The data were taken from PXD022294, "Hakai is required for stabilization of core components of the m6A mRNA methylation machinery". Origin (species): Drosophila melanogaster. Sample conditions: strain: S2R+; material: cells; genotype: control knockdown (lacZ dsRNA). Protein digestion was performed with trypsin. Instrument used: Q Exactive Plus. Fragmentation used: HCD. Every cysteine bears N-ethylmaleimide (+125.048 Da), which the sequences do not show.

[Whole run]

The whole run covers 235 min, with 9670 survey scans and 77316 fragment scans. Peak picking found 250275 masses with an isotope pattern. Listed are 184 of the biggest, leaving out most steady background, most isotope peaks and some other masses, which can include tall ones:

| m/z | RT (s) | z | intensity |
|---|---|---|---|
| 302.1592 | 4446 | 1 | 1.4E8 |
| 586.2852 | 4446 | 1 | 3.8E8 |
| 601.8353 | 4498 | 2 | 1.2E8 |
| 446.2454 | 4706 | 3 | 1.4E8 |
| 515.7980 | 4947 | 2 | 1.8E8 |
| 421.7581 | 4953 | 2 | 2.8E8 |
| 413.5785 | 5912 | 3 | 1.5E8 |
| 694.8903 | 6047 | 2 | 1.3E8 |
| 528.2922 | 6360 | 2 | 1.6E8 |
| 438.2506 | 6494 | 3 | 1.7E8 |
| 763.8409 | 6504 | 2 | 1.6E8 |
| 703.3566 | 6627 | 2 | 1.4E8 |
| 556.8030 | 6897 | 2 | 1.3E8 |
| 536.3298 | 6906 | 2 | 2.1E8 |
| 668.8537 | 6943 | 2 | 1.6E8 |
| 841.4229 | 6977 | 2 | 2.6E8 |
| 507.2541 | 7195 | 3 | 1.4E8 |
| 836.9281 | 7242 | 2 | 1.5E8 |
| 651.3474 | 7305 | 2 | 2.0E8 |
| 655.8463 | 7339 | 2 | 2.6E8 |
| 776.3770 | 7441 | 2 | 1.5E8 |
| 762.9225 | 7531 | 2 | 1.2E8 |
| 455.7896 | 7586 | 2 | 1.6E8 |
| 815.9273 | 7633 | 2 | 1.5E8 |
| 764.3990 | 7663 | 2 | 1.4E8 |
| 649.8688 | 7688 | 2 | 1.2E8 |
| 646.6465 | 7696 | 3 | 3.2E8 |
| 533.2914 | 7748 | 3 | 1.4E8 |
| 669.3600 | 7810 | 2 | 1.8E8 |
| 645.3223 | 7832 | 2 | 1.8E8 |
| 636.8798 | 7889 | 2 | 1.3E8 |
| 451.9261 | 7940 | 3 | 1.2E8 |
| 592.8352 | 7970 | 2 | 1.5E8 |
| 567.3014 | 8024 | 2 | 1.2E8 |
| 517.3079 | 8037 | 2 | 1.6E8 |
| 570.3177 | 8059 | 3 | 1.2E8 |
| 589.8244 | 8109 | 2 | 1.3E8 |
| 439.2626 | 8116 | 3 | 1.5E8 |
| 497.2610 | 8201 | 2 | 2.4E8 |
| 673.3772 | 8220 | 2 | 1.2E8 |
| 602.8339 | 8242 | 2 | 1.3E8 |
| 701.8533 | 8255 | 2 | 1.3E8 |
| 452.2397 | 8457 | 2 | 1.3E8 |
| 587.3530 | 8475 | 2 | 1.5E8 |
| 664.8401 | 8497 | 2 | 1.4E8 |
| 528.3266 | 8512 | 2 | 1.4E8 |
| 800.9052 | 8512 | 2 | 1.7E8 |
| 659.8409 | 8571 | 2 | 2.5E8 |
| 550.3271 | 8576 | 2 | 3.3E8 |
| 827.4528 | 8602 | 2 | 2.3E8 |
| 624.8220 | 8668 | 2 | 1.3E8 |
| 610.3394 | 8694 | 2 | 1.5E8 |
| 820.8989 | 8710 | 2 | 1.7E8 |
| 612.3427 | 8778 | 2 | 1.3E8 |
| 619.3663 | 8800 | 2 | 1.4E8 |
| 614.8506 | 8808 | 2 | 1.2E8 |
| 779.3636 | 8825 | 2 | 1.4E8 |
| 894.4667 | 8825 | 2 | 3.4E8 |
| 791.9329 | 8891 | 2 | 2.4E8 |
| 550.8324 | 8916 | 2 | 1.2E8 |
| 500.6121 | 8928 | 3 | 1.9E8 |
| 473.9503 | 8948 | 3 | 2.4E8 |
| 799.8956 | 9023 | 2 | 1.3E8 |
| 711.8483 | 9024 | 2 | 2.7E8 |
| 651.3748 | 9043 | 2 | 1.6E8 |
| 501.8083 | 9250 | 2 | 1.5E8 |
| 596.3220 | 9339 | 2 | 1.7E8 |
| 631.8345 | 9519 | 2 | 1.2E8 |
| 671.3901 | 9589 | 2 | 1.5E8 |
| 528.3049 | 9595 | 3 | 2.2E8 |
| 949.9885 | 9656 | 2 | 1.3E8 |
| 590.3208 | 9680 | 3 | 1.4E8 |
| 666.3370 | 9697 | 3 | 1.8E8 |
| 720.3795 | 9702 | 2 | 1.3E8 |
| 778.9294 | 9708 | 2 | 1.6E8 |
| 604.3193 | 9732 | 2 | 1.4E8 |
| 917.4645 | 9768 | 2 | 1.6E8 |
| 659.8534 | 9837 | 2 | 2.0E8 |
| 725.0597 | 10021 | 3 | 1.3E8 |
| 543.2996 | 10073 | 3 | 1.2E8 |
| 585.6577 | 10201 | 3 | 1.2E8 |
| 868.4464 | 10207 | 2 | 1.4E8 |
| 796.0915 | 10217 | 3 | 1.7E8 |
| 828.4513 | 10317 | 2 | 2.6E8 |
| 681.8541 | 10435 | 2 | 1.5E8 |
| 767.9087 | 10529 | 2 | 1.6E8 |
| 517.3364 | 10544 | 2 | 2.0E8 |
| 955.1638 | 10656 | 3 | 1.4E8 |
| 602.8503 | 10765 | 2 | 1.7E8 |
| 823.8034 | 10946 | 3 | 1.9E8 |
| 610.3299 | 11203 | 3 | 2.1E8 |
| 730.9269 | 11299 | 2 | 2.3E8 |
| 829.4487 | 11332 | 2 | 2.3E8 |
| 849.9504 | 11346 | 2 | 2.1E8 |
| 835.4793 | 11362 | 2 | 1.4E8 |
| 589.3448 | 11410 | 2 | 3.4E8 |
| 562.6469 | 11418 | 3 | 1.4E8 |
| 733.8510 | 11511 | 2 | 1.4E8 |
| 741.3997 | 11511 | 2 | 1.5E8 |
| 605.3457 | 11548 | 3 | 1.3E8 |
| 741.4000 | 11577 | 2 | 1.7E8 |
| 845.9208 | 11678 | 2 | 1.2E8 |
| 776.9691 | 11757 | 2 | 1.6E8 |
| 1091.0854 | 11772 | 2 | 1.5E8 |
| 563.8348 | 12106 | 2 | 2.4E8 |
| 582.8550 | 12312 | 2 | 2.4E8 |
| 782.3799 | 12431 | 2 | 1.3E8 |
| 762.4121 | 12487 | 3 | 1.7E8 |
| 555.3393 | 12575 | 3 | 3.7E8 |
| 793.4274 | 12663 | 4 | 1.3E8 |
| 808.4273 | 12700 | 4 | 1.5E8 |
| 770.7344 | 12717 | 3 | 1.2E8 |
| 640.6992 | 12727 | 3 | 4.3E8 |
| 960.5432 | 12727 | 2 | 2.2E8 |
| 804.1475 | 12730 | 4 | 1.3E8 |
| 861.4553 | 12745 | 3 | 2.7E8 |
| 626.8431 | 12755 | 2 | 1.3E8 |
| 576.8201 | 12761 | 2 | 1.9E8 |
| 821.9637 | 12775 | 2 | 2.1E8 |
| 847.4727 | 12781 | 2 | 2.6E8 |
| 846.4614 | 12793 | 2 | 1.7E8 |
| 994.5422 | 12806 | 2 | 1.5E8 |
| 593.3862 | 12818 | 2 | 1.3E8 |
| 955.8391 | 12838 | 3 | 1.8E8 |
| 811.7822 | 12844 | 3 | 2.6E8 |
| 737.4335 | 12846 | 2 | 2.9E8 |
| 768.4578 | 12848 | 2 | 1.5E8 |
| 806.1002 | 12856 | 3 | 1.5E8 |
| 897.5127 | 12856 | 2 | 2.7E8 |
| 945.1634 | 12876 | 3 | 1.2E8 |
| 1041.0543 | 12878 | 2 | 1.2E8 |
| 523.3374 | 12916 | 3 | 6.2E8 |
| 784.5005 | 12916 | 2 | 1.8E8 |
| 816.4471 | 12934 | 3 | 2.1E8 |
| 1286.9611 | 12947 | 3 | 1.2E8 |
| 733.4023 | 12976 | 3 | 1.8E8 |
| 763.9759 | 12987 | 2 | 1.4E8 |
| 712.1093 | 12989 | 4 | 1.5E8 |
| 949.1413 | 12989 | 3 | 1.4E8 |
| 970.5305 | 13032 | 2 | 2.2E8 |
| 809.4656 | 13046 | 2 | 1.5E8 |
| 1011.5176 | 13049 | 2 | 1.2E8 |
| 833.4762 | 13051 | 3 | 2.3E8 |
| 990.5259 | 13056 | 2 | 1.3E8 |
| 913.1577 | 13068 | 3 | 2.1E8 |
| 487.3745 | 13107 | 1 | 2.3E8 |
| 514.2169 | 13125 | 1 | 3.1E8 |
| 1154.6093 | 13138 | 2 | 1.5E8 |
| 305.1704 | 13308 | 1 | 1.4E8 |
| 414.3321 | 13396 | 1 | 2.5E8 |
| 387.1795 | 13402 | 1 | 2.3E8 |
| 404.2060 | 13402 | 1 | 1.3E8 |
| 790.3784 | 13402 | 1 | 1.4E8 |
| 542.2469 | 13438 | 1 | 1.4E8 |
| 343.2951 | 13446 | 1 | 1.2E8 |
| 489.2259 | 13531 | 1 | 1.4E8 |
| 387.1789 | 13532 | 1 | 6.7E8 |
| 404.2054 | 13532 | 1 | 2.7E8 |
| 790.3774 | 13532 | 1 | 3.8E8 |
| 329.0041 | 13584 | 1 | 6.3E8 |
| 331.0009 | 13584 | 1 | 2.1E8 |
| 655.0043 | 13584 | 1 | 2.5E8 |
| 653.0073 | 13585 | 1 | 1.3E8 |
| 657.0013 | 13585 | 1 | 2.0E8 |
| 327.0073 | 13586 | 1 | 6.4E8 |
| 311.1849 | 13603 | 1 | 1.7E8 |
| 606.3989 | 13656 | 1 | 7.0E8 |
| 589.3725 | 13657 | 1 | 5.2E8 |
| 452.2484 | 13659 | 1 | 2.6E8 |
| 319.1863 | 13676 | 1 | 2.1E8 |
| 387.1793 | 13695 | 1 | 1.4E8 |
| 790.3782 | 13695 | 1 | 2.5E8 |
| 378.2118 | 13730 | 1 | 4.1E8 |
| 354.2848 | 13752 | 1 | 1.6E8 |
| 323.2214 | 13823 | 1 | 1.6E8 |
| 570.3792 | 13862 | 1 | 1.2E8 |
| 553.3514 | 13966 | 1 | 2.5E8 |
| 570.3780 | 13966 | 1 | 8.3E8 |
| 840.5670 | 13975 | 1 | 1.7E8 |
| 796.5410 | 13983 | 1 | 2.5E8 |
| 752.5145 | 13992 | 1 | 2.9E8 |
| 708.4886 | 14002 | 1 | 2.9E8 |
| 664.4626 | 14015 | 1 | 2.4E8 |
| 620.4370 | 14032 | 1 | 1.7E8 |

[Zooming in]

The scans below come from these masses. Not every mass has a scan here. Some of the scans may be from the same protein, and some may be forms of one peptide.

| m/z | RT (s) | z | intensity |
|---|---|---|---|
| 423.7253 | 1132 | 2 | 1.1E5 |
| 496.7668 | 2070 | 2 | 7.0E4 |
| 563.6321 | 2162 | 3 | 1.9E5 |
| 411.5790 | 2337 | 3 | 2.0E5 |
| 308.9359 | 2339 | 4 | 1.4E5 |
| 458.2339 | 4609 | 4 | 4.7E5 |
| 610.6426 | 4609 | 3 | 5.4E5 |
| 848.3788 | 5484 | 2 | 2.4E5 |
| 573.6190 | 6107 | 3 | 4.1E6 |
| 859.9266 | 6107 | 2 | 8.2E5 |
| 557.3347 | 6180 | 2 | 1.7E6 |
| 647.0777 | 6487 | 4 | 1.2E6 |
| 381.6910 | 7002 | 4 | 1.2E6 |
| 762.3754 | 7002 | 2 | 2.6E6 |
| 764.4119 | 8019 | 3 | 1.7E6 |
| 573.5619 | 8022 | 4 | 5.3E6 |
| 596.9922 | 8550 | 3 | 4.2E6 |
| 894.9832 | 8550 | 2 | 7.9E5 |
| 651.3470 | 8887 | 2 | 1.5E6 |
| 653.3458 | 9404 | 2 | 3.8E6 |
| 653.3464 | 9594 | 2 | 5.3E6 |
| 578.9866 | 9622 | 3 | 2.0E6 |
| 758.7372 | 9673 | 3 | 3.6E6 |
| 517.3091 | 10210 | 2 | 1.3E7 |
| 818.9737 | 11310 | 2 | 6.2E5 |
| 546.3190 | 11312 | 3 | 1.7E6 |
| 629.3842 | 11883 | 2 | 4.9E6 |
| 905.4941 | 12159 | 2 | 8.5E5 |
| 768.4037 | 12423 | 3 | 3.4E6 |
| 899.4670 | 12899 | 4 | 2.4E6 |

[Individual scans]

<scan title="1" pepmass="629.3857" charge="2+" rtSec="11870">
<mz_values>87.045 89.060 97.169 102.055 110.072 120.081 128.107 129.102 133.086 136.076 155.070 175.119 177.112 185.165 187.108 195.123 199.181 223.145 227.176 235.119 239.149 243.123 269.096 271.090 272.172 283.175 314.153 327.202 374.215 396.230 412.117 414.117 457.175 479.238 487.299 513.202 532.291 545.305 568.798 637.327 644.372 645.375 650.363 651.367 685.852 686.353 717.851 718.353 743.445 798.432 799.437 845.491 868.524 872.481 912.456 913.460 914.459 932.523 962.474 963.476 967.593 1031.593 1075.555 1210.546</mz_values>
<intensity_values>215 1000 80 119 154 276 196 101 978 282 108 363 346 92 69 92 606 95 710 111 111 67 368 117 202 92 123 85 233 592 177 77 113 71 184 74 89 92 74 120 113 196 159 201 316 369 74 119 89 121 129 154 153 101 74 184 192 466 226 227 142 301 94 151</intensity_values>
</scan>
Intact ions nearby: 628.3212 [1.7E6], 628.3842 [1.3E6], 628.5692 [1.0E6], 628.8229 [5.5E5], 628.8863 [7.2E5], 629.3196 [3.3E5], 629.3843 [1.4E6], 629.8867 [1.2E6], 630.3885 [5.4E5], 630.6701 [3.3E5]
Peak annotations: y1 at 175.119, a2 at 199.181, b2 at 227.176, y2 at 272.172, y4 at 532.291, y5 at 645.375, y7 at 845.491, y8-CH4SO at 868.524, y8 at 932.523, y9-CH4SO at 967.593, y9 at 1031.593
Rank 1: ILVSSLLM(+15.99)LPR, confident, 99%

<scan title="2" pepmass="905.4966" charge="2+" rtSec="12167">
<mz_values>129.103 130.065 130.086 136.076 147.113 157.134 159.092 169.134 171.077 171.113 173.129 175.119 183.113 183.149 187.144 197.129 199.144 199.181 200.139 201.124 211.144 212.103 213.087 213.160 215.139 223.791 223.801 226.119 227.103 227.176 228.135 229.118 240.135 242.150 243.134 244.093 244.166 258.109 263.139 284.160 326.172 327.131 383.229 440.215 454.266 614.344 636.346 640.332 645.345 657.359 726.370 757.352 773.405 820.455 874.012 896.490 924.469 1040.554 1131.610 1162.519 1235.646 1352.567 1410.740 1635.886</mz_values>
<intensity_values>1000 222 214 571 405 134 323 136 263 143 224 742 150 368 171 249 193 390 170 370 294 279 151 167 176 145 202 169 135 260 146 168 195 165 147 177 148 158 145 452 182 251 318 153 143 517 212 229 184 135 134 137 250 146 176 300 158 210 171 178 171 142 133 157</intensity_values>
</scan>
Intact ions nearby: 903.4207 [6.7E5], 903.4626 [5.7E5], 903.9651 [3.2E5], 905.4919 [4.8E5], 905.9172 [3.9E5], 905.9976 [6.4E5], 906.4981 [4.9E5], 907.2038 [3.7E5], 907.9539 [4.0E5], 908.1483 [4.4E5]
Peak annotations: -
Rank 1: no confident match

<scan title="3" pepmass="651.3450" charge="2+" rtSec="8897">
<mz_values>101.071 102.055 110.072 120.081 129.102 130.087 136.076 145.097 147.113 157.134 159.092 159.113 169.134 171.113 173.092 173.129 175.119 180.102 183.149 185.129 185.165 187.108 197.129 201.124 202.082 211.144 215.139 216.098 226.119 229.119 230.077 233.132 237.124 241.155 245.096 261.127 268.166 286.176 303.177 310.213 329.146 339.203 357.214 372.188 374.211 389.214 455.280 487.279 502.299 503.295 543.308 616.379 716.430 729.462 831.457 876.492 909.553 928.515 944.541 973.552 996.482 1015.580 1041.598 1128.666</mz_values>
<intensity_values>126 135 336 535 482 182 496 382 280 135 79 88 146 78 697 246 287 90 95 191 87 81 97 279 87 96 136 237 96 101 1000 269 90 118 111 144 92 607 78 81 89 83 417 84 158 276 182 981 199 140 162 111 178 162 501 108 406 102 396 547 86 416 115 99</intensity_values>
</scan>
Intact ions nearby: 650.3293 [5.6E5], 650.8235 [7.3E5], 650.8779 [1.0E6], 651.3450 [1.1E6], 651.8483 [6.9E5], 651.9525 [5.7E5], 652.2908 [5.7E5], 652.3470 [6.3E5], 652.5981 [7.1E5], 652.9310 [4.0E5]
Peak annotations: y1 at 175.119, a2 at 202.082, b2 at 230.077, b3 at 329.146, internal-M(+15.99)IL at 374.211, y8-CH4SO++ at 455.280, y8++ at 487.279, y4 at 503.295, y5 at 616.379, y6 at 729.462, y7 at 876.492, y8-CH4SO at 909.553, y8 at 973.552, b9-H2O at 996.482
Rank 1: DNVPM(+15.99)ILNTIR, probable, 90%

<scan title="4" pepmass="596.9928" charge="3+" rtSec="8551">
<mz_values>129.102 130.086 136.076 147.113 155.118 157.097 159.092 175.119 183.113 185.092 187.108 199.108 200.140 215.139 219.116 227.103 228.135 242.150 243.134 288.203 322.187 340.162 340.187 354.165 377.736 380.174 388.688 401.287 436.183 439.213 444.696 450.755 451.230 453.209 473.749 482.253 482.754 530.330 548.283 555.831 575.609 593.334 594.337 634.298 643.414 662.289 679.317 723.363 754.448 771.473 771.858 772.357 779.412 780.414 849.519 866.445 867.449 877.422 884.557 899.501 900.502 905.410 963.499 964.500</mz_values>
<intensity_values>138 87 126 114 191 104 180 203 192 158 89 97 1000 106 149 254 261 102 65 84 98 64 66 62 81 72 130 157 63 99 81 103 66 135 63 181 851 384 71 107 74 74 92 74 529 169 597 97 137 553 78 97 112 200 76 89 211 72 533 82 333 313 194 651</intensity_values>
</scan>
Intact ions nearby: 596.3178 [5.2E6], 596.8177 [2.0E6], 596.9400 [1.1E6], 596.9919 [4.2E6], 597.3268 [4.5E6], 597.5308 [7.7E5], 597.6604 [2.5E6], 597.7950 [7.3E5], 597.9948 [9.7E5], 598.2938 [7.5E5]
Peak annotations: y1 at 175.119, y2 at 288.203, b3 at 322.187, b6++ at 340.162, internal-PEL at 340.187, b7-NH3++ at 380.174, b7++ at 388.688, y3 at 401.287, b8-NH3++ at 444.696, b4 at 451.230, b8++ at 453.209, y4 at 530.330, y9++ at 555.831, y5 at 643.414, b6-NH3 at 662.289, b6 at 679.317, y6-NH3 at 754.448, y6 at 771.473, a8 at 877.422, y7 at 884.557, b8 at 905.410
Rank 1: LAHENNPELQLELLR, confident, 99%

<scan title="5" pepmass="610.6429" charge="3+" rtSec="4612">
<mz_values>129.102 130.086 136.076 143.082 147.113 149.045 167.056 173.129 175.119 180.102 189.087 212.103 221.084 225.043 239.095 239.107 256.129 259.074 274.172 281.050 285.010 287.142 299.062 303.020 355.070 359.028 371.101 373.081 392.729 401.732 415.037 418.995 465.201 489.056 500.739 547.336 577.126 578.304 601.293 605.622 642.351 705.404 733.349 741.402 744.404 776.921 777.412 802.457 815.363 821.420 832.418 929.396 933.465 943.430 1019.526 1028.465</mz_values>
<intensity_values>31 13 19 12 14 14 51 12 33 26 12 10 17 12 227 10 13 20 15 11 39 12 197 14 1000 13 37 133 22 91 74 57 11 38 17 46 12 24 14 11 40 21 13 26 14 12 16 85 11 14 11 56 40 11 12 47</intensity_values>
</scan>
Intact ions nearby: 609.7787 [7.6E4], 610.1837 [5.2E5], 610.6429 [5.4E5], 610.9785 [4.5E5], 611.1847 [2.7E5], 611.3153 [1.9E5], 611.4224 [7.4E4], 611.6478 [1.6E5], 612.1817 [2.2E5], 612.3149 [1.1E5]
Peak annotations: y1 at 175.119, b2 at 189.087, y4++ at 274.172, y7-H2O++ at 392.729, y7++ at 401.732, b9++ at 465.201, y4 at 547.336, y6 at 705.404, y7 at 802.457, y15++ at 821.420, b9 at 929.396, b10 at 1028.465
Rank 1: STSLNHSSDVPGTPFKR, probable, 90%

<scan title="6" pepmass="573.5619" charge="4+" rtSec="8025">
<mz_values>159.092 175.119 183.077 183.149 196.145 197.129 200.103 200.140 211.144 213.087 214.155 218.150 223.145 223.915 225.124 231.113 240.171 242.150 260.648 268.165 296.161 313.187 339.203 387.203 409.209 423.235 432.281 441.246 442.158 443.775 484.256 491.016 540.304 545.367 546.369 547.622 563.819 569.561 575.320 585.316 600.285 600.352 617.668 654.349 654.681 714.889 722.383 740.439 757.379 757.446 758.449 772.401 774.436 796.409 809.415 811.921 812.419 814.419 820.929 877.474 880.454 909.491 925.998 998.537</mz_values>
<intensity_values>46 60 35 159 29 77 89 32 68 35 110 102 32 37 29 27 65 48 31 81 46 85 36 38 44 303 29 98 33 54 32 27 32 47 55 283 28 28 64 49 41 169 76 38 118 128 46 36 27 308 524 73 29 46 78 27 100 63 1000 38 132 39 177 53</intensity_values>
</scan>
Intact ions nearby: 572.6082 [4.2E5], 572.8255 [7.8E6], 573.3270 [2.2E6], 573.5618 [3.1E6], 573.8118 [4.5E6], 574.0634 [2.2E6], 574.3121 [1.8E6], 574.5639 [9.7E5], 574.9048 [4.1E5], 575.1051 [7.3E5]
Peak annotations: immonium W at 159.092, y1 at 175.119, internal-PL-CO at 183.149, internal-AQ at 200.103, internal-PL at 211.144, internal-PD at 213.087, a2 at 214.155, b2-NH3 at 225.124, b2 at 242.150, b3-NH3 at 296.161, b3 at 313.187, internal-QPL at 339.203, b4-H2O at 423.235, b4 at 441.246, internal-PDND at 442.158, y13+++ at 547.622, y14+++ at 585.316, y9++ at 600.352, y15+++ at 617.668, y11++ at 714.889, y12++ at 772.401, y13-H2O++ at 811.921, y13-NH3++ at 812.419, y13++ at 820.929, y14++ at 877.474, y15++ at 925.998
Rank 1: QIAQPLPDNDKRWELQIAR, confident, 99%

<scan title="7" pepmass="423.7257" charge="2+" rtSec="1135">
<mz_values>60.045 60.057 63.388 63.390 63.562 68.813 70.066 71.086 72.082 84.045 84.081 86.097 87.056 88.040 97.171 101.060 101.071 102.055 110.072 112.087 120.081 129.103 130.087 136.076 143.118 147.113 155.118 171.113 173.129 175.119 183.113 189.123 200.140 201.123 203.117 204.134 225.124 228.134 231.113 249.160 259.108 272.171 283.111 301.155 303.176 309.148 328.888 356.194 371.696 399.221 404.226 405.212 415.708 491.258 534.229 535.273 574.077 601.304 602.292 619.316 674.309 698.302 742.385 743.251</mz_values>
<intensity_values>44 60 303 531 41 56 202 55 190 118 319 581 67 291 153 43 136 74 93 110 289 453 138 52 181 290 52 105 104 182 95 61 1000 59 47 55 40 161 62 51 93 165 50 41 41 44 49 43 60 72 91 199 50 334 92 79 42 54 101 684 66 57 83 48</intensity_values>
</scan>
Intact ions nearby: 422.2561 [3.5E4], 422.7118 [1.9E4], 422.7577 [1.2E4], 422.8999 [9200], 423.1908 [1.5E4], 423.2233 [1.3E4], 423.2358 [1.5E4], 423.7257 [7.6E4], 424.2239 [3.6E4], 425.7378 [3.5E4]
Peak annotations: immonium S at 60.045, immonium Q-NH3 at 84.045, immonium L/I at 86.097, a1 at 87.056, immonium Q at 101.071, immonium R-NH3 at 112.087, y1 at 175.119, a2 at 200.140, b2 at 228.134, y6-H2O++ at 301.155, b3 at 356.194, y4 at 404.226, y5 at 491.258, y6-H2O at 601.304, y6-NH3 at 602.292, y6 at 619.316
Rank 1: NIQSAASR, likely, 65%; none of these, unlikely, 35%

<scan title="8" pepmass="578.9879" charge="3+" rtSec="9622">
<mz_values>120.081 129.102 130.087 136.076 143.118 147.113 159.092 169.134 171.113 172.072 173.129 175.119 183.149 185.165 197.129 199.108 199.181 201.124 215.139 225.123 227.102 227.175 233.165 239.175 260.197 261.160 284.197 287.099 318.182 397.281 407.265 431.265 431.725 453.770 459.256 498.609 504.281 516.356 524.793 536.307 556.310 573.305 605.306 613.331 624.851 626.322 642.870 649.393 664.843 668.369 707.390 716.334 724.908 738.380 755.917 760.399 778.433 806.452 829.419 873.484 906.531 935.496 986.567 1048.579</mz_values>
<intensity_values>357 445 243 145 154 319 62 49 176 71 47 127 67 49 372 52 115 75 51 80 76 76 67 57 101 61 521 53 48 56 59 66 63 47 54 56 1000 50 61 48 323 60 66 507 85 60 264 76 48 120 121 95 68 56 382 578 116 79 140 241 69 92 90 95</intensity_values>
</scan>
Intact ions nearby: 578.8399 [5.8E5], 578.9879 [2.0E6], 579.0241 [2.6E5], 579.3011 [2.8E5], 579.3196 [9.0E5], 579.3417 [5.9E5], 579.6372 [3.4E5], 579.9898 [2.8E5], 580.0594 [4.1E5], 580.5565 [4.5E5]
Peak annotations: immonium F at 120.081, y1-H2O at 129.102, y1-NH3 at 130.087, y1 at 147.113, a2 at 197.129, b2 at 225.123, y2 at 260.197, y3 at 407.265, y7++ at 453.770, y12+++ at 504.281, y4 at 536.307, precursor-NH3+++ at 573.305, internal-PEHQI at 605.306, y10++ at 642.870, y5 at 649.393, b11++ at 664.843, y11++ at 707.390, b6 at 716.334, b12++ at 738.380, y12++ at 755.917, y6 at 778.433, b7 at 829.419, y7 at 906.531
Rank 1: (-17.03)-QLPEHQIKEIEFLK, confident, 99%
Probable co-eluting peptide: NGDLSTVLEFDQLRK/3 at m/z 578.97, with b2 at 172.072, b3 at 287.099, y6 at 806.452, y7 at 935.496, y8 at 1048.579

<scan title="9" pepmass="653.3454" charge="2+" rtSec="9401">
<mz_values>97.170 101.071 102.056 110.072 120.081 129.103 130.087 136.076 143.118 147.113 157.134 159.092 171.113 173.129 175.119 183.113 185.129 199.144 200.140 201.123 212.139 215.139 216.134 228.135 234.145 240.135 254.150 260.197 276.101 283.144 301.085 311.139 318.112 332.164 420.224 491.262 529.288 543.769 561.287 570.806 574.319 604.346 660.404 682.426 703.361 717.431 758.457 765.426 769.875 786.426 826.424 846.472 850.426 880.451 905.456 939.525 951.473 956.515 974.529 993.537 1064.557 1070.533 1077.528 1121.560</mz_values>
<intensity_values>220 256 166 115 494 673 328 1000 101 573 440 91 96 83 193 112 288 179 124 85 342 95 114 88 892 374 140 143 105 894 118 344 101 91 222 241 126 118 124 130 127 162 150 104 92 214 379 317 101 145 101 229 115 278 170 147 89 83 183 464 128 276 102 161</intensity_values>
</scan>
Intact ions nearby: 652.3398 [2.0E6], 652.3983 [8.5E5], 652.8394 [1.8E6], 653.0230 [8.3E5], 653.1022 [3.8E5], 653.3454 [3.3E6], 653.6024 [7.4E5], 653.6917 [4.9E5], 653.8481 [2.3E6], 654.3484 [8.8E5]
Peak annotations: immonium Q at 101.071, immonium E at 102.056, y1-H2O at 129.103, y1-NH3 at 130.087, y1 at 147.113, a2 at 157.134, immonium W at 159.092, b2 at 185.129, y2-H2O at 216.134, y2 at 234.145, b3 at 332.164, y3 at 420.224, y4 at 491.262, y9-CH4SO++ at 529.288, y9++ at 561.287, y5 at 604.346, y6 at 717.431, y7 at 846.472, y8-H2O at 956.515, y8 at 974.529, y9 at 1121.560
Rank 1: ALM(+15.99)QELLAWSK, confident, 99%
Probable co-eluting peptide: KAQLQIEQLTTELANEK/3 at m/z 653.02, with b2 at 200.140, y5 at 574.319, b6 at 682.426, y6 at 703.361, y8 at 905.456, b8 at 939.525

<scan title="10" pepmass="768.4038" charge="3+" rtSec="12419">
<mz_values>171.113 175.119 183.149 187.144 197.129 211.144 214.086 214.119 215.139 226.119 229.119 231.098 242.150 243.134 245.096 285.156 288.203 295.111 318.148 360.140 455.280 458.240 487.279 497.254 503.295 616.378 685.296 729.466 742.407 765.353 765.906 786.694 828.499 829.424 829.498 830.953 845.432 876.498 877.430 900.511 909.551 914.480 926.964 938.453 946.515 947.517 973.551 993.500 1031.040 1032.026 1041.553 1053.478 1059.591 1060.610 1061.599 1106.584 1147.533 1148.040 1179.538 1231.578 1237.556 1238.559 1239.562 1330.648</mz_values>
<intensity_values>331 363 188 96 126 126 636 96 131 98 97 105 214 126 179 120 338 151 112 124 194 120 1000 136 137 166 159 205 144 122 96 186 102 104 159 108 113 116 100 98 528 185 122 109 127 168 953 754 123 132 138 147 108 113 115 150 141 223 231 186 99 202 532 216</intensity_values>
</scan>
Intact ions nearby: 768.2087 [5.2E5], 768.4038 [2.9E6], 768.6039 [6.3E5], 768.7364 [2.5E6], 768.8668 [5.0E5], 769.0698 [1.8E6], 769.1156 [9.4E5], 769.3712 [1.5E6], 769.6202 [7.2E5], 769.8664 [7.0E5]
Against scan 3, the neutral mass is about 1001.51 Da heavier. The peaks in common include that scan's y1, y4, y5, y6, y7, y8 and y8++. Shifted by that mass: scan 3's b2 to 1231.578 (b11 here), b3 to 1330.648 (b12 here).
Peak annotations: b2 at 171.113, y1 at 175.119, b3 at 242.150, y2 at 288.203, y8-CH4SO++ at 455.280, b5-H2O at 458.240, y8++ at 487.279, y4 at 503.295, y5 at 616.378, y6 at 729.466, y13++ at 829.424, y7 at 876.498, y8-CH4SO at 909.551, y15++ at 914.480, y8 at 973.551, b11 at 1231.578, b12 at 1330.648
Rank 1: GLASFAVCKDNVPM(+15.99)ILNTIR, confident, 99%

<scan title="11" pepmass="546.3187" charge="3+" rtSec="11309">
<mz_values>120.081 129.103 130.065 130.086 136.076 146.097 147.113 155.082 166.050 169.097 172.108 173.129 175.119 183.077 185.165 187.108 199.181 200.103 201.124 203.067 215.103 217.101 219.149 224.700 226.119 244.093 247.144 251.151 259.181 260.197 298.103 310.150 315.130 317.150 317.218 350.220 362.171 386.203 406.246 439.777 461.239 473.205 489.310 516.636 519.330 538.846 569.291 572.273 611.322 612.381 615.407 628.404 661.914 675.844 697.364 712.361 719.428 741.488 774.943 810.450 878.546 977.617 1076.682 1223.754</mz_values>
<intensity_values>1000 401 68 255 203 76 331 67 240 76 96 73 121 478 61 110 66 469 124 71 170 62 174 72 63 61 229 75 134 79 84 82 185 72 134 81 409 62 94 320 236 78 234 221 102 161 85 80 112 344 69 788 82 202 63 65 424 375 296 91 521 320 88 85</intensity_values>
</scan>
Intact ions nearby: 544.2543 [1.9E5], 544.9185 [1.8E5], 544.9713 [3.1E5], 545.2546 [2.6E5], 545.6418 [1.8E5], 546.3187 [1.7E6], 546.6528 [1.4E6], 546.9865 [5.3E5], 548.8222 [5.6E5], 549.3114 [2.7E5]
Peak annotations: immonium F at 120.081, y1-H2O at 129.103, y1-NH3 at 130.086, y1 at 147.113, a2 at 172.108, b2-NH3 at 183.077, internal-DV-CO at 187.108, b2 at 200.103, internal-DV at 215.103, internal-VF-CO at 219.149, internal-QD at 244.093, internal-VF at 247.144, internal-HL at 251.151, y2 at 260.197, b3-NH3 at 298.103, b3 at 315.130, y3 at 317.218, internal-VHL at 350.220, internal-DVF at 362.171, y8++ at 439.777, internal-DVFV at 461.239, y9++ at 489.310, y10++ at 538.846, y11++ at 612.381, y6 at 628.404, y12++ at 661.914, y13++ at 719.428, y7 at 741.488, y14-NH3++ at 774.943, y8 at 878.546, y9 at 977.617, y10 at 1076.682, y11 at 1223.754
Rank 1: AQDVFVVHLPTIGIK, confident, 99%

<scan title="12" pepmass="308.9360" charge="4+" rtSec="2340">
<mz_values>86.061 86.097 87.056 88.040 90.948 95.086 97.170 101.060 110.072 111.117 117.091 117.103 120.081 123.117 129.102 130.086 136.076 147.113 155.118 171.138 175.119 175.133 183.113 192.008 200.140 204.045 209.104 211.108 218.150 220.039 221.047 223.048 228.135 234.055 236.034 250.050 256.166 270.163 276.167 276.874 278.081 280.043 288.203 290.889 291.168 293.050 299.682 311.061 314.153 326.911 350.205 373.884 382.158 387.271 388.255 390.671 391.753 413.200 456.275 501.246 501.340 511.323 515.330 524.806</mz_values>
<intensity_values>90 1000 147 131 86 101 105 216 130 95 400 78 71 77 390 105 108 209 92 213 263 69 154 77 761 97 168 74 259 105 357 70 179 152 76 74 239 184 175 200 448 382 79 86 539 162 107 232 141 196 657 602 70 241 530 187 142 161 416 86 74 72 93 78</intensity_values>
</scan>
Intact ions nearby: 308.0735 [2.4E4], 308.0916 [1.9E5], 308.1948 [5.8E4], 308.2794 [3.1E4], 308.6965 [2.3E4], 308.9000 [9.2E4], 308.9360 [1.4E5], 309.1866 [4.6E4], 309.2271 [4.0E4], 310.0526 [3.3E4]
Peak annotations: immonium L/I at 86.097, immonium H at 110.072, y1 at 175.119, y2 at 288.203, y8+++ at 350.205, y9+++ at 373.884, y6++ at 391.753, y7++ at 456.275, y8++ at 524.806
Rank 1: IAHEQRPILR, confident, 99%

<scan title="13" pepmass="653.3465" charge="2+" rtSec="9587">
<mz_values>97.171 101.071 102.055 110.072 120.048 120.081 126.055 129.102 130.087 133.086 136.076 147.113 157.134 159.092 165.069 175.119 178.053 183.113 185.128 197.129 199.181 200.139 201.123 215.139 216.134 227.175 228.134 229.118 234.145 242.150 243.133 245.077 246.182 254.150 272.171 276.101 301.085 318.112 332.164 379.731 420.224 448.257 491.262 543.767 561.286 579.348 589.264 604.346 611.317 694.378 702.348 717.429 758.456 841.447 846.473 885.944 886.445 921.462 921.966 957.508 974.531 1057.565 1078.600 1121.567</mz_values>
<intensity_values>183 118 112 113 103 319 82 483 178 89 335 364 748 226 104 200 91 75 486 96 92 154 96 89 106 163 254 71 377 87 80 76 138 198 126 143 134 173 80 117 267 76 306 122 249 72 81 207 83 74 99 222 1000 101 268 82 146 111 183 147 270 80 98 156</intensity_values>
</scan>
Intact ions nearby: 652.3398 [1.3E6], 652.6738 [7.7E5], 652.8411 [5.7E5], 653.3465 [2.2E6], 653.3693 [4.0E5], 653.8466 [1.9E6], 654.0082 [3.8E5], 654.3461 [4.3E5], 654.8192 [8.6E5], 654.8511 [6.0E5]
Same precursor as scan 9, but 3 min later. The peaks in common include that scan's y3, y4, y5, y6, y7, y8, y9 and y9++.
Peak annotations: immonium Q at 101.071, immonium E at 102.055, y1-H2O at 129.102, y1-NH3 at 130.087, y1 at 147.113, a2 at 157.134, immonium W at 159.092, b2 at 185.128, internal-LL-CO at 199.181, internal-EL-CO at 215.139, y2-H2O at 216.134, internal-LL at 227.175, y2 at 234.145, internal-EL at 243.133, internal-M(+15.99)Q at 276.101, b3 at 332.164, y3 at 420.224, y4 at 491.262, y9++ at 561.286, b5 at 589.264, y5 at 604.346, b6 at 702.348, y6 at 717.429, y7 at 846.473, y8-NH3 at 957.508, y8 at 974.531, y9-CH4SO at 1057.565, y9 at 1121.567
Rank 1: ALM(+15.99)QELLAWSK, confident, 99%

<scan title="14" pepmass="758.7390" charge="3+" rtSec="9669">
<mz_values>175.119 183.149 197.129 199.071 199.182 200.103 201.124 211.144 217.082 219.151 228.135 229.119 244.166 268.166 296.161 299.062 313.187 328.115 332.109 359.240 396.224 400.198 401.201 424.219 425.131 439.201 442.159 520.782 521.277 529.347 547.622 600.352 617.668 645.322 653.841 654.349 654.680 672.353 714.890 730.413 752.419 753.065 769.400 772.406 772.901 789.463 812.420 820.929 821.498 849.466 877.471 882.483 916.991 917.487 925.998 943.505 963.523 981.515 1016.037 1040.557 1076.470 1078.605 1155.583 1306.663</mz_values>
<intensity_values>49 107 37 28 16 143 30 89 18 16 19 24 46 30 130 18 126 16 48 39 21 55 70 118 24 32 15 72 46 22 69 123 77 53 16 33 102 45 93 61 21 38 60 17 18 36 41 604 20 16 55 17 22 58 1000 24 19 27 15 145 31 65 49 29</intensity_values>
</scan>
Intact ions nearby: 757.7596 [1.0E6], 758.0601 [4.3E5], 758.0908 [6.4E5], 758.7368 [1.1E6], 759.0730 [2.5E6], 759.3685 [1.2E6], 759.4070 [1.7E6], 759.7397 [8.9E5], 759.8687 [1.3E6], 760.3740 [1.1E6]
Compared with scan 6, the neutral mass is about 17.02 Da lighter. Shared peaks include that scan's y1, y9++, y11++, y12++, y13++, y14++ and y15++. Moved by the same mass: scan 6's b3 to 296.161, b4 to 424.219.
Peak annotations: y1 at 175.119, internal-PL-CO at 183.149, a2 at 197.129, internal-AQ at 200.103, internal-PL at 211.144, a3 at 268.166, b3 at 296.161, internal-IAQ at 313.187, y3 at 359.240, a4 at 396.224, b4 at 424.219, internal-PDND at 442.159, b5 at 521.277, y9++ at 600.352, y11++ at 714.890, precursor-NH3+++ at 753.065, y12++ at 772.406, y12++ isotope at 772.901, y13-NH3++ at 812.420, y13++ at 820.929, y14++ at 877.471, y15-H2O++ at 916.991, y15-NH3++ at 917.487, y15++ at 925.998, y16-NH3++ at 981.515
Rank 1: (-17.03)-QIAQPLPDNDKRWELQIAR, confident, 99%

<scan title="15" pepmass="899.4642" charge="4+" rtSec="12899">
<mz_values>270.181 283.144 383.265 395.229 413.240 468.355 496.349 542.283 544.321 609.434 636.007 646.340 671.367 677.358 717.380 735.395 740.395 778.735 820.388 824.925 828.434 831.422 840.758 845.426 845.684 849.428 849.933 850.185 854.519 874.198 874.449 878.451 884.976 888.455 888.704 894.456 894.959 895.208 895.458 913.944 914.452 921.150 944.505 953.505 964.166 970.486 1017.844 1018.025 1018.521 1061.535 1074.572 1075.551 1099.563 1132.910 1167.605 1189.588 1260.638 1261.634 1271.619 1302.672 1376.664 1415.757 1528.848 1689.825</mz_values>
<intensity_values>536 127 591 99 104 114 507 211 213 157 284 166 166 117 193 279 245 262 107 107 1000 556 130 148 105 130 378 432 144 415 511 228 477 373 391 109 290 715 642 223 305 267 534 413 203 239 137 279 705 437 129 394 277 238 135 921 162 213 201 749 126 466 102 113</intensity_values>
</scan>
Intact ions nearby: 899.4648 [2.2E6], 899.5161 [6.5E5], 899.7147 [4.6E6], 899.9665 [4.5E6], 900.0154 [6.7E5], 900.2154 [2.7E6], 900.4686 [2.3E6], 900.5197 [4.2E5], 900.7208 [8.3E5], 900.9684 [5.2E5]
Peak annotations: b4-H2O at 395.229, b4 at 413.240, b5 at 542.283, y5 at 544.321, y17+++ at 636.007, y13++ at 671.367, y14++ at 735.395, y20+++ at 740.395, y21+++ at 778.735, y15++ at 828.434, y23+++ at 840.758, y30++++ at 849.933, y30++++ isotope at 850.185, y31++++ at 874.198, y31++++ isotope at 874.449, y24+++ at 878.451, y16++ at 884.976, b23+++ at 894.456, precursor-H2O++++ at 894.959, precursor-NH3++++ at 895.208, precursor-NH3++++ isotope at 895.458, b16++ at 913.944, b16++ isotope at 914.452, y25+++ at 921.150, y17-H2O++ at 944.505, y17++ at 953.505, y26+++ at 964.166, b17++ at 970.486, b27+++ at 1017.844, y18++ at 1018.025, y27+++ at 1018.521, y28+++ at 1061.535, y19++ at 1074.572, y30+++ at 1132.910, y21++ at 1167.605, y23++ at 1260.638, b11 at 1261.634, b12 at 1376.664, b15 at 1689.825
Rank 1: TPTLEYEKLADDALEHLWQAISRPGTDAAQVR, confident, 99%

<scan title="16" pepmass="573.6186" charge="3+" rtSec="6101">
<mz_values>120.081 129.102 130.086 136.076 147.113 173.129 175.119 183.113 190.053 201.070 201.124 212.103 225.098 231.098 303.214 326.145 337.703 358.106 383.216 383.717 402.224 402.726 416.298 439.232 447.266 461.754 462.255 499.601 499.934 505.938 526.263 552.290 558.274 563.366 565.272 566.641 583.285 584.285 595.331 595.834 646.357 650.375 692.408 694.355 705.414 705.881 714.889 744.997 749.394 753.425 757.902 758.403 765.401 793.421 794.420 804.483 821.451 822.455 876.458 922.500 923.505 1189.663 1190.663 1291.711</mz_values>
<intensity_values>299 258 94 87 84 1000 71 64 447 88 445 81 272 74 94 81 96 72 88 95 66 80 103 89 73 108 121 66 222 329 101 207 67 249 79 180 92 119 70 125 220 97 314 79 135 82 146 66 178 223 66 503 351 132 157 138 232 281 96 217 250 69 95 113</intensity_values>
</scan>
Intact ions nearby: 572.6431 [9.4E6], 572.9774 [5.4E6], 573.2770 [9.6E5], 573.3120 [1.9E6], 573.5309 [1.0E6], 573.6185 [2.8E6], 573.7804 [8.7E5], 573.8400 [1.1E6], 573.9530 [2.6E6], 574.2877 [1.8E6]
Peak annotations: immonium F at 120.081, y1-H2O at 129.102, y1-NH3 at 130.086, y1 at 147.113, y3++ at 173.129, b1 at 190.053, precursor-CH4SO+++ at 552.290, y12++ at 650.375, y7 at 753.425, y14++ at 765.401
Rank 1: (+42.01)-M(+15.99)DDFASIKPHSSVVK, probable, 90%

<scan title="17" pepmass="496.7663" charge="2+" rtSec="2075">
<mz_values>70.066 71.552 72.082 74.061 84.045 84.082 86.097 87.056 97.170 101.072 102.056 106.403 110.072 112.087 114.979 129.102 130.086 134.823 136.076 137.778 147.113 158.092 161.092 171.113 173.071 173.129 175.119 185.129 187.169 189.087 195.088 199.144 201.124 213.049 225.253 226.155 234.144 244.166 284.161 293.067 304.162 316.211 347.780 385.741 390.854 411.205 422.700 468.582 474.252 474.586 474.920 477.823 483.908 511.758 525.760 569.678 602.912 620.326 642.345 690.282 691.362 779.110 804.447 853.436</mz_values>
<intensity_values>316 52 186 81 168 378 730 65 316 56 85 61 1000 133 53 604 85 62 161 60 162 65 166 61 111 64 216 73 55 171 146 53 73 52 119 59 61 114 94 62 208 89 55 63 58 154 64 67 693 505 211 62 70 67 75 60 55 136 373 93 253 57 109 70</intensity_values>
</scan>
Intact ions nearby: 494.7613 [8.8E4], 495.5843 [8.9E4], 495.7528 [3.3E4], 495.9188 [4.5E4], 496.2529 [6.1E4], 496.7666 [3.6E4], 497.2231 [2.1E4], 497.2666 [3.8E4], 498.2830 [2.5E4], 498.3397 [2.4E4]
Peak annotations: immonium P at 70.066, a1 at 74.061, immonium K-NH3 at 84.082, immonium L/I at 86.097, y1-H2O at 129.102, y1-NH3 at 130.086, y1 at 147.113, a2 at 161.092, b2 at 189.087, y2-H2O at 226.155, y2 at 244.166, b3-H2O at 284.161, y6 at 620.326, y7 at 691.362, y8 at 804.447
Rank 1: TSIASTSTPK, confident, 99%

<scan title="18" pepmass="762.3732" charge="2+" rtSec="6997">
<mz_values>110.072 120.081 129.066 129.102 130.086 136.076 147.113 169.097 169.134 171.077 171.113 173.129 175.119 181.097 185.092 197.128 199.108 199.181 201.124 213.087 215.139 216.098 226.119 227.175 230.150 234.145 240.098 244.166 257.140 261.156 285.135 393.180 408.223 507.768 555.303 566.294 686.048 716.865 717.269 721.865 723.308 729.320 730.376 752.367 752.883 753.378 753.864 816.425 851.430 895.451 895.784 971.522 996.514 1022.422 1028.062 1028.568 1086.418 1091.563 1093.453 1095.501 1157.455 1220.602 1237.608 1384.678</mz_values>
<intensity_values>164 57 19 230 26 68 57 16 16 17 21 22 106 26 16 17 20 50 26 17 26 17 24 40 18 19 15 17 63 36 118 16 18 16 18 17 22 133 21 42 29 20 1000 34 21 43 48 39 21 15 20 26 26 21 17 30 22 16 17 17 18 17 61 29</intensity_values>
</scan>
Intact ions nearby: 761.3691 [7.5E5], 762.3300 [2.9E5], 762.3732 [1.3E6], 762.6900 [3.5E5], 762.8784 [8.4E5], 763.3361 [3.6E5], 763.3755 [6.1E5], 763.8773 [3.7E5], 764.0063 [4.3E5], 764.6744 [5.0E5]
Peak annotations: immonium H at 110.072, immonium F at 120.081, y1-H2O at 129.102, y1-NH3 at 130.086, y1 at 147.113, a2 at 257.140, y2 at 261.156, b2 at 285.135, y3 at 408.223, y5 at 566.294, b6 at 729.320, precursor-H2O++ at 752.367, y11 at 1237.608, y12 at 1384.678
Rank 1: HFSEEVLNSAFNK with an M+2 precursor, probable, 95%

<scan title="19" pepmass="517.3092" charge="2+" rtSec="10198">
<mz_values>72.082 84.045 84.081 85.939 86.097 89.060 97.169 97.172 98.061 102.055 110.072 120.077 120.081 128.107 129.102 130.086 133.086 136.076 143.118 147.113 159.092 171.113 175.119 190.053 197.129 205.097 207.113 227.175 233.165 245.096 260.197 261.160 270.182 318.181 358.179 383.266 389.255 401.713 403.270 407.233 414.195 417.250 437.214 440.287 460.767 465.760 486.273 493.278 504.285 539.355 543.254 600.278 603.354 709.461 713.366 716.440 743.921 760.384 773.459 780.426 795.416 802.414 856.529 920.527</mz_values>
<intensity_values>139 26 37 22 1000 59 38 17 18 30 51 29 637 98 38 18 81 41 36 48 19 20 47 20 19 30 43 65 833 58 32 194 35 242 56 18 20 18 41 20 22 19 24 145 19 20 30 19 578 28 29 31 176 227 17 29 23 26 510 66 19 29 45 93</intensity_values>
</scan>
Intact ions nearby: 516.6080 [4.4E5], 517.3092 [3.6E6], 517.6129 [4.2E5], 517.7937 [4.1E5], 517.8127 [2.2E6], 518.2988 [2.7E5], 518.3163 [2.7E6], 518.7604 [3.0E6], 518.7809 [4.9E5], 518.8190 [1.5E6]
Peak annotations: immonium V at 72.082, immonium K-NH3 at 84.081, immonium L/I at 86.097, immonium F at 120.081, y1-H2O at 129.102, y1-NH3 at 130.086, internal-GL-CO at 143.118, y1 at 147.113, internal-GL at 171.113, internal-VP at 197.129, internal-FG at 205.097, a2 at 233.165, internal-PM(+15.99) at 245.096, y2 at 260.197, b2 at 261.160, internal-GLV at 270.182, b3 at 318.181, internal-PM(+15.99)L at 358.179, y3 at 407.233, internal-FGLV at 417.250, y4-CH4SO at 440.287, y8++ at 460.767, y4-H2O at 486.273, y4 at 504.285, y5-CH4SO at 539.355, y5 at 603.354, y7-CH4SO at 709.461, y6 at 716.440, y7 at 773.459, y8-CH4SO at 856.529, y8 at 920.527
Rank 1: LFGLVPM(+15.99)LK, confident, 99%

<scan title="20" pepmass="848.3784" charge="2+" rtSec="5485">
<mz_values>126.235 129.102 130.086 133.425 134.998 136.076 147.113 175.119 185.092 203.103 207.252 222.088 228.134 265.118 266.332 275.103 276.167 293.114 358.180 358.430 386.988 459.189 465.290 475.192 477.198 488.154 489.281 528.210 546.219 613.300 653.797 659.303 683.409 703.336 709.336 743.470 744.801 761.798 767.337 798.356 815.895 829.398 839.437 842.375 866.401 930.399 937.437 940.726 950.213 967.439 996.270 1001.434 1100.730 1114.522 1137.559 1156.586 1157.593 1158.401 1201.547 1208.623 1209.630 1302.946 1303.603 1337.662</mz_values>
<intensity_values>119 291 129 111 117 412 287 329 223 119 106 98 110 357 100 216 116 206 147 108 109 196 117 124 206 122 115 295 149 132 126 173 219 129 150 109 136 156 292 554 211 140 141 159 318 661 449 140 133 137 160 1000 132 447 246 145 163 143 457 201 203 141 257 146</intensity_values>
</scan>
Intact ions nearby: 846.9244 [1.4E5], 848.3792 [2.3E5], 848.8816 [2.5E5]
Peak annotations: immonium Y at 136.076, y1 at 175.119, a2 at 265.118, b2-H2O at 275.103, y2 at 276.167, b2 at 293.114, b4-H2O at 477.198, y6-CH4SO at 703.336, y6 at 767.337, y7-CH4SO at 866.401, y7 at 930.399, y8-CH4SO at 937.437, y8 at 1001.434, y9 at 1114.522, y10-CH4SO at 1137.559, y10 at 1201.547
Rank 1: EYTTSLAYDM(+15.99)TQTR, confident, 99%

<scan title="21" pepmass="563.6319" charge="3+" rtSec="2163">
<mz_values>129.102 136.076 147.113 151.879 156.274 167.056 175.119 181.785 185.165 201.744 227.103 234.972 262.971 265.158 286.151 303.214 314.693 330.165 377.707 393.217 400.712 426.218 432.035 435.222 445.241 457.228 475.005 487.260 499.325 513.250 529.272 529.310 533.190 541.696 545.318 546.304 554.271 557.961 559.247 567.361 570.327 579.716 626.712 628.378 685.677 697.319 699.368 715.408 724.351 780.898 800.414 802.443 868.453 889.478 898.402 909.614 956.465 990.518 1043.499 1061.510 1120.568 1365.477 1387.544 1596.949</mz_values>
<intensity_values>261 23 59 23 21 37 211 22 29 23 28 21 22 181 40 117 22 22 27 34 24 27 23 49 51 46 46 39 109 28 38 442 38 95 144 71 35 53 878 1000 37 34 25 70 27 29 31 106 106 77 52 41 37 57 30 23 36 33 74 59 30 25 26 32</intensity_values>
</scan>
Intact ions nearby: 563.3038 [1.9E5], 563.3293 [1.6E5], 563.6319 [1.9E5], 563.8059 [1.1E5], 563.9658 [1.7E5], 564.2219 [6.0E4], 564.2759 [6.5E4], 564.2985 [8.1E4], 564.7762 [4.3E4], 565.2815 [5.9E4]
Peak annotations: y1 at 175.119, y4++ at 265.158, y2 at 303.214, y5++ at 314.693, b7++ at 400.712, b8-H2O++ at 435.222, y8++ at 445.241, y4 at 529.310, precursor-NH3+++ at 557.961, b5 at 570.327, y5 at 628.378, b6 at 699.368, y6 at 715.408, y13++ at 724.351, y14++ at 780.898, b7 at 800.414, y7 at 802.443, y8 at 889.478, b9-H2O at 956.465, y9 at 990.518, b10-H2O at 1043.499, b10 at 1061.510
Rank 1: KLEAQETSSSVPEKR, confident, 99%

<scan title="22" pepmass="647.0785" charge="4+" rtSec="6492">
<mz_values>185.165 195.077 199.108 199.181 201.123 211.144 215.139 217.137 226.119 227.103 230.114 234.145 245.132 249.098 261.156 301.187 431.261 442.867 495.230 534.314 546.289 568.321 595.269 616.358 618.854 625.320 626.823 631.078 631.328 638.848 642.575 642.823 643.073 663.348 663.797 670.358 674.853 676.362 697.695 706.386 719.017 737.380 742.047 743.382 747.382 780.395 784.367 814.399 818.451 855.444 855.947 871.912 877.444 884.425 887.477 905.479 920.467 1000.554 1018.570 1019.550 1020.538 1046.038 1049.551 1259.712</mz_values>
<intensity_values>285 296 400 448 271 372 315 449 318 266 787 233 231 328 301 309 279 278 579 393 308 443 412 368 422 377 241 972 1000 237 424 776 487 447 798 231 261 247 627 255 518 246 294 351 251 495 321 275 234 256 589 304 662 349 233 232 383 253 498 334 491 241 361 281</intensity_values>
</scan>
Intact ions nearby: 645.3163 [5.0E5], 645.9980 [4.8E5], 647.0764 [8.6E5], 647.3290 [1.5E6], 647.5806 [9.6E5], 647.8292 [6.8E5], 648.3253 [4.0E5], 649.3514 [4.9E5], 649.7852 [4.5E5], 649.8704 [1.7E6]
Peak annotations: b2 at 230.114, y2 at 261.156, y4 at 431.261, y12+++ at 442.867, b4 at 495.230, y5 at 546.289, y11++ at 595.269, precursor-CH4SO++++ at 631.078, precursor-CH4SO++++ isotope at 631.328, precursor-H2O++++ at 642.575, precursor-NH3++++ at 642.823, precursor-NH3++++ isotope at 643.073, y12++ at 663.797, y19+++ at 697.695, b19+++ at 719.017, y20+++ at 743.382, y14++ at 784.367, b7 at 818.451, y16++ at 884.425, b8-H2O at 887.477, b8 at 905.479, b9-H2O at 1000.554, b9 at 1018.570, y19++ at 1046.038, b11 at 1259.712
Rank 1: TQQHPLISLLQHSSANM(+15.99)HDVANK, confident, 99%

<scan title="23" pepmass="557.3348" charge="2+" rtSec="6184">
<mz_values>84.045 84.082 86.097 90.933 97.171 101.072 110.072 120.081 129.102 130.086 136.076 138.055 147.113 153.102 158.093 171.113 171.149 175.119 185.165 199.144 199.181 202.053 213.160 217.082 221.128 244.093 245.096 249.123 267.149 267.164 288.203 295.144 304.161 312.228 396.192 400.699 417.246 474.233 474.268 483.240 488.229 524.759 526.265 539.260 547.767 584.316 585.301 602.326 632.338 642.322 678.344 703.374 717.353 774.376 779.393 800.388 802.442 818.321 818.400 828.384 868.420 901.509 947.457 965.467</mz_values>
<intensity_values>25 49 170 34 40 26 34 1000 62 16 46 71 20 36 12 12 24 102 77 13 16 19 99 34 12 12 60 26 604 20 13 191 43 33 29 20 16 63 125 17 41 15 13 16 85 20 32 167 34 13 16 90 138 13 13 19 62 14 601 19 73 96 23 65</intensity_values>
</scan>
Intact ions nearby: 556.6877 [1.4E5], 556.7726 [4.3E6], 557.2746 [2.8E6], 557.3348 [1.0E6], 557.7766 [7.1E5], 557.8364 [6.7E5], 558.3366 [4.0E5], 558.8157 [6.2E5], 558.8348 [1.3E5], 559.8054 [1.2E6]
Peak annotations: immonium E-H2O at 84.045, immonium L/I at 86.097, immonium Q at 101.072, y1-NH3 at 158.093, y1 at 175.119, a2 at 185.165, b2 at 213.160, y2 at 288.203, b3 at 312.228, y3 at 417.246, y5 at 632.338, y6 at 703.374, y7 at 802.442, y8 at 901.509
Rank 1: LVVVASQELR, confident, 99%
Probable co-eluting peptide: FFTDQGLER/2 at m/z 556.77, with b2 at 295.144, y2 at 304.161, b3 at 396.192, y4 at 474.268, y5 at 602.326, y6 at 717.353, y7 at 818.400, y8 at 965.467

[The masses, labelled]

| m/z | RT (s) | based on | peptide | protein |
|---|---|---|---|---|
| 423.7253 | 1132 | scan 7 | NIQSAASR (uncertain) | Uncharacterized protein (Q9VJY7), if the peptide is right |
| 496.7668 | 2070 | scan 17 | TSIASTSTPK | CG7218 |
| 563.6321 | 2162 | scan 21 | KLEAQETSSSVPEKR | Uncharacterized protein (Q9VJY7) |
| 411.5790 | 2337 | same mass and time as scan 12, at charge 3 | IAHEQRPILR | Uncharacterized protein (Q9VJY7) |
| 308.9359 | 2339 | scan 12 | IAHEQRPILR | Uncharacterized protein (Q9VJY7) |
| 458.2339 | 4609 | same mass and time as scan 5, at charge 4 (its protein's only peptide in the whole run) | STSLNHSSDVPGTPFKR | cnn (or a close relative) (rests on one peptide) |
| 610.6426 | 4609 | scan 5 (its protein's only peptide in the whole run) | STSLNHSSDVPGTPFKR | cnn (or a close relative) (rests on one peptide) |
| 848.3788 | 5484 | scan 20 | EYTTSLAYDM(+15.99)TQTR | CG7218 |
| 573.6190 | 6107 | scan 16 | (+42.01)-M(+15.99)DDFASIKPHSSVVK | RE24967p (Q8MQP1) |
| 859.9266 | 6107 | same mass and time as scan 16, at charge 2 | (+42.01)-M(+15.99)DDFASIKPHSSVVK | RE24967p (Q8MQP1) |
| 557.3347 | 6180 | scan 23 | LVVVASQELR | Uncharacterized protein (Q9VJY7) |
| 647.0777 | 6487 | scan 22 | TQQHPLISLLQHSSANM(+15.99)HDVANK | RE24967p (Q8MQP1) |
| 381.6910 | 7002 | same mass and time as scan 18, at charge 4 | HFSEEVLNSAFNK with an M+2 precursor | Uncharacterized protein (Q9VJY7) |
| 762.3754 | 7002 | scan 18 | HFSEEVLNSAFNK with an M+2 precursor | Uncharacterized protein (Q9VJY7) |
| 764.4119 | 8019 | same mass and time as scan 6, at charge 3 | QIAQPLPDNDKRWELQIAR | RE24967p (Q8MQP1) |
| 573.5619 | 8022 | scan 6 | QIAQPLPDNDKRWELQIAR | RE24967p (Q8MQP1) |
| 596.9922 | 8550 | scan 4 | LAHENNPELQLELLR | RE24967p (Q8MQP1) |
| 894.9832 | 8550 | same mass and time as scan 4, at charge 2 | LAHENNPELQLELLR | RE24967p (Q8MQP1) |
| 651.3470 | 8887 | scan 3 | DNVPM(+15.99)ILNTIR | RE24967p (Q8MQP1) |
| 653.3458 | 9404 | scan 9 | ALM(+15.99)QELLAWSK | RE24967p (Q8MQP1) |
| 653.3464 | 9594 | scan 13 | ALM(+15.99)QELLAWSK | RE24967p (Q8MQP1) |
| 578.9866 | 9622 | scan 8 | (-17.03)-QLPEHQIKEIEFLK | RE24967p (Q8MQP1) |
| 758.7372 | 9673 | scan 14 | (-17.03)-QIAQPLPDNDKRWELQIAR | RE24967p (Q8MQP1) |
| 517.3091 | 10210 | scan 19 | LFGLVPM(+15.99)LK | RE24967p (Q8MQP1) |
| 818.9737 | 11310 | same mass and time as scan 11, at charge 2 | AQDVFVVHLPTIGIK | Uncharacterized protein (Q9VJY7) |
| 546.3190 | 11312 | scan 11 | AQDVFVVHLPTIGIK | Uncharacterized protein (Q9VJY7) |
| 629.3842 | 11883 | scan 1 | ILVSSLLM(+15.99)LPR | Uncharacterized protein (Q9VJY7) |
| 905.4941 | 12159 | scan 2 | unknown | - |
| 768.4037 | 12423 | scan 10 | GLASFAVCKDNVPM(+15.99)ILNTIR | RE24967p (Q8MQP1) |
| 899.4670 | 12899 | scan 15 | TPTLEYEKLADDALEHLWQAISRPGTDAAQVR | RE24967p (Q8MQP1) |

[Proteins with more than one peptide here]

- Scans 1, 11, 12, 18, 21 and 23: 6 peptides of Uncharacterized protein (FBgn 32517, Q9VJY7). These scans cover residues 148-157, 235-245, 1208-1220, 1438-1447, 1550-1564 and 1715-1729 of its 1906 residues. Scan 7 may belong here too.
- Scans 3, 4, 6, 8, 9, 10, 13, 14, 15, 16, 19 and 22: 10 peptides of RE24967p (CG3520, Q8MQP1). These scans cover residues 1-15, 34-47, 131-153, 209-219, 482-516, 547-565 and 648-688 of its 1204 residues.
- Scans 17 and 20: 2 peptides of Protein TAPT1 homolog (CG7218, Q9VED0). These scans cover residues 384-397 and 547-556 of its 676 residues.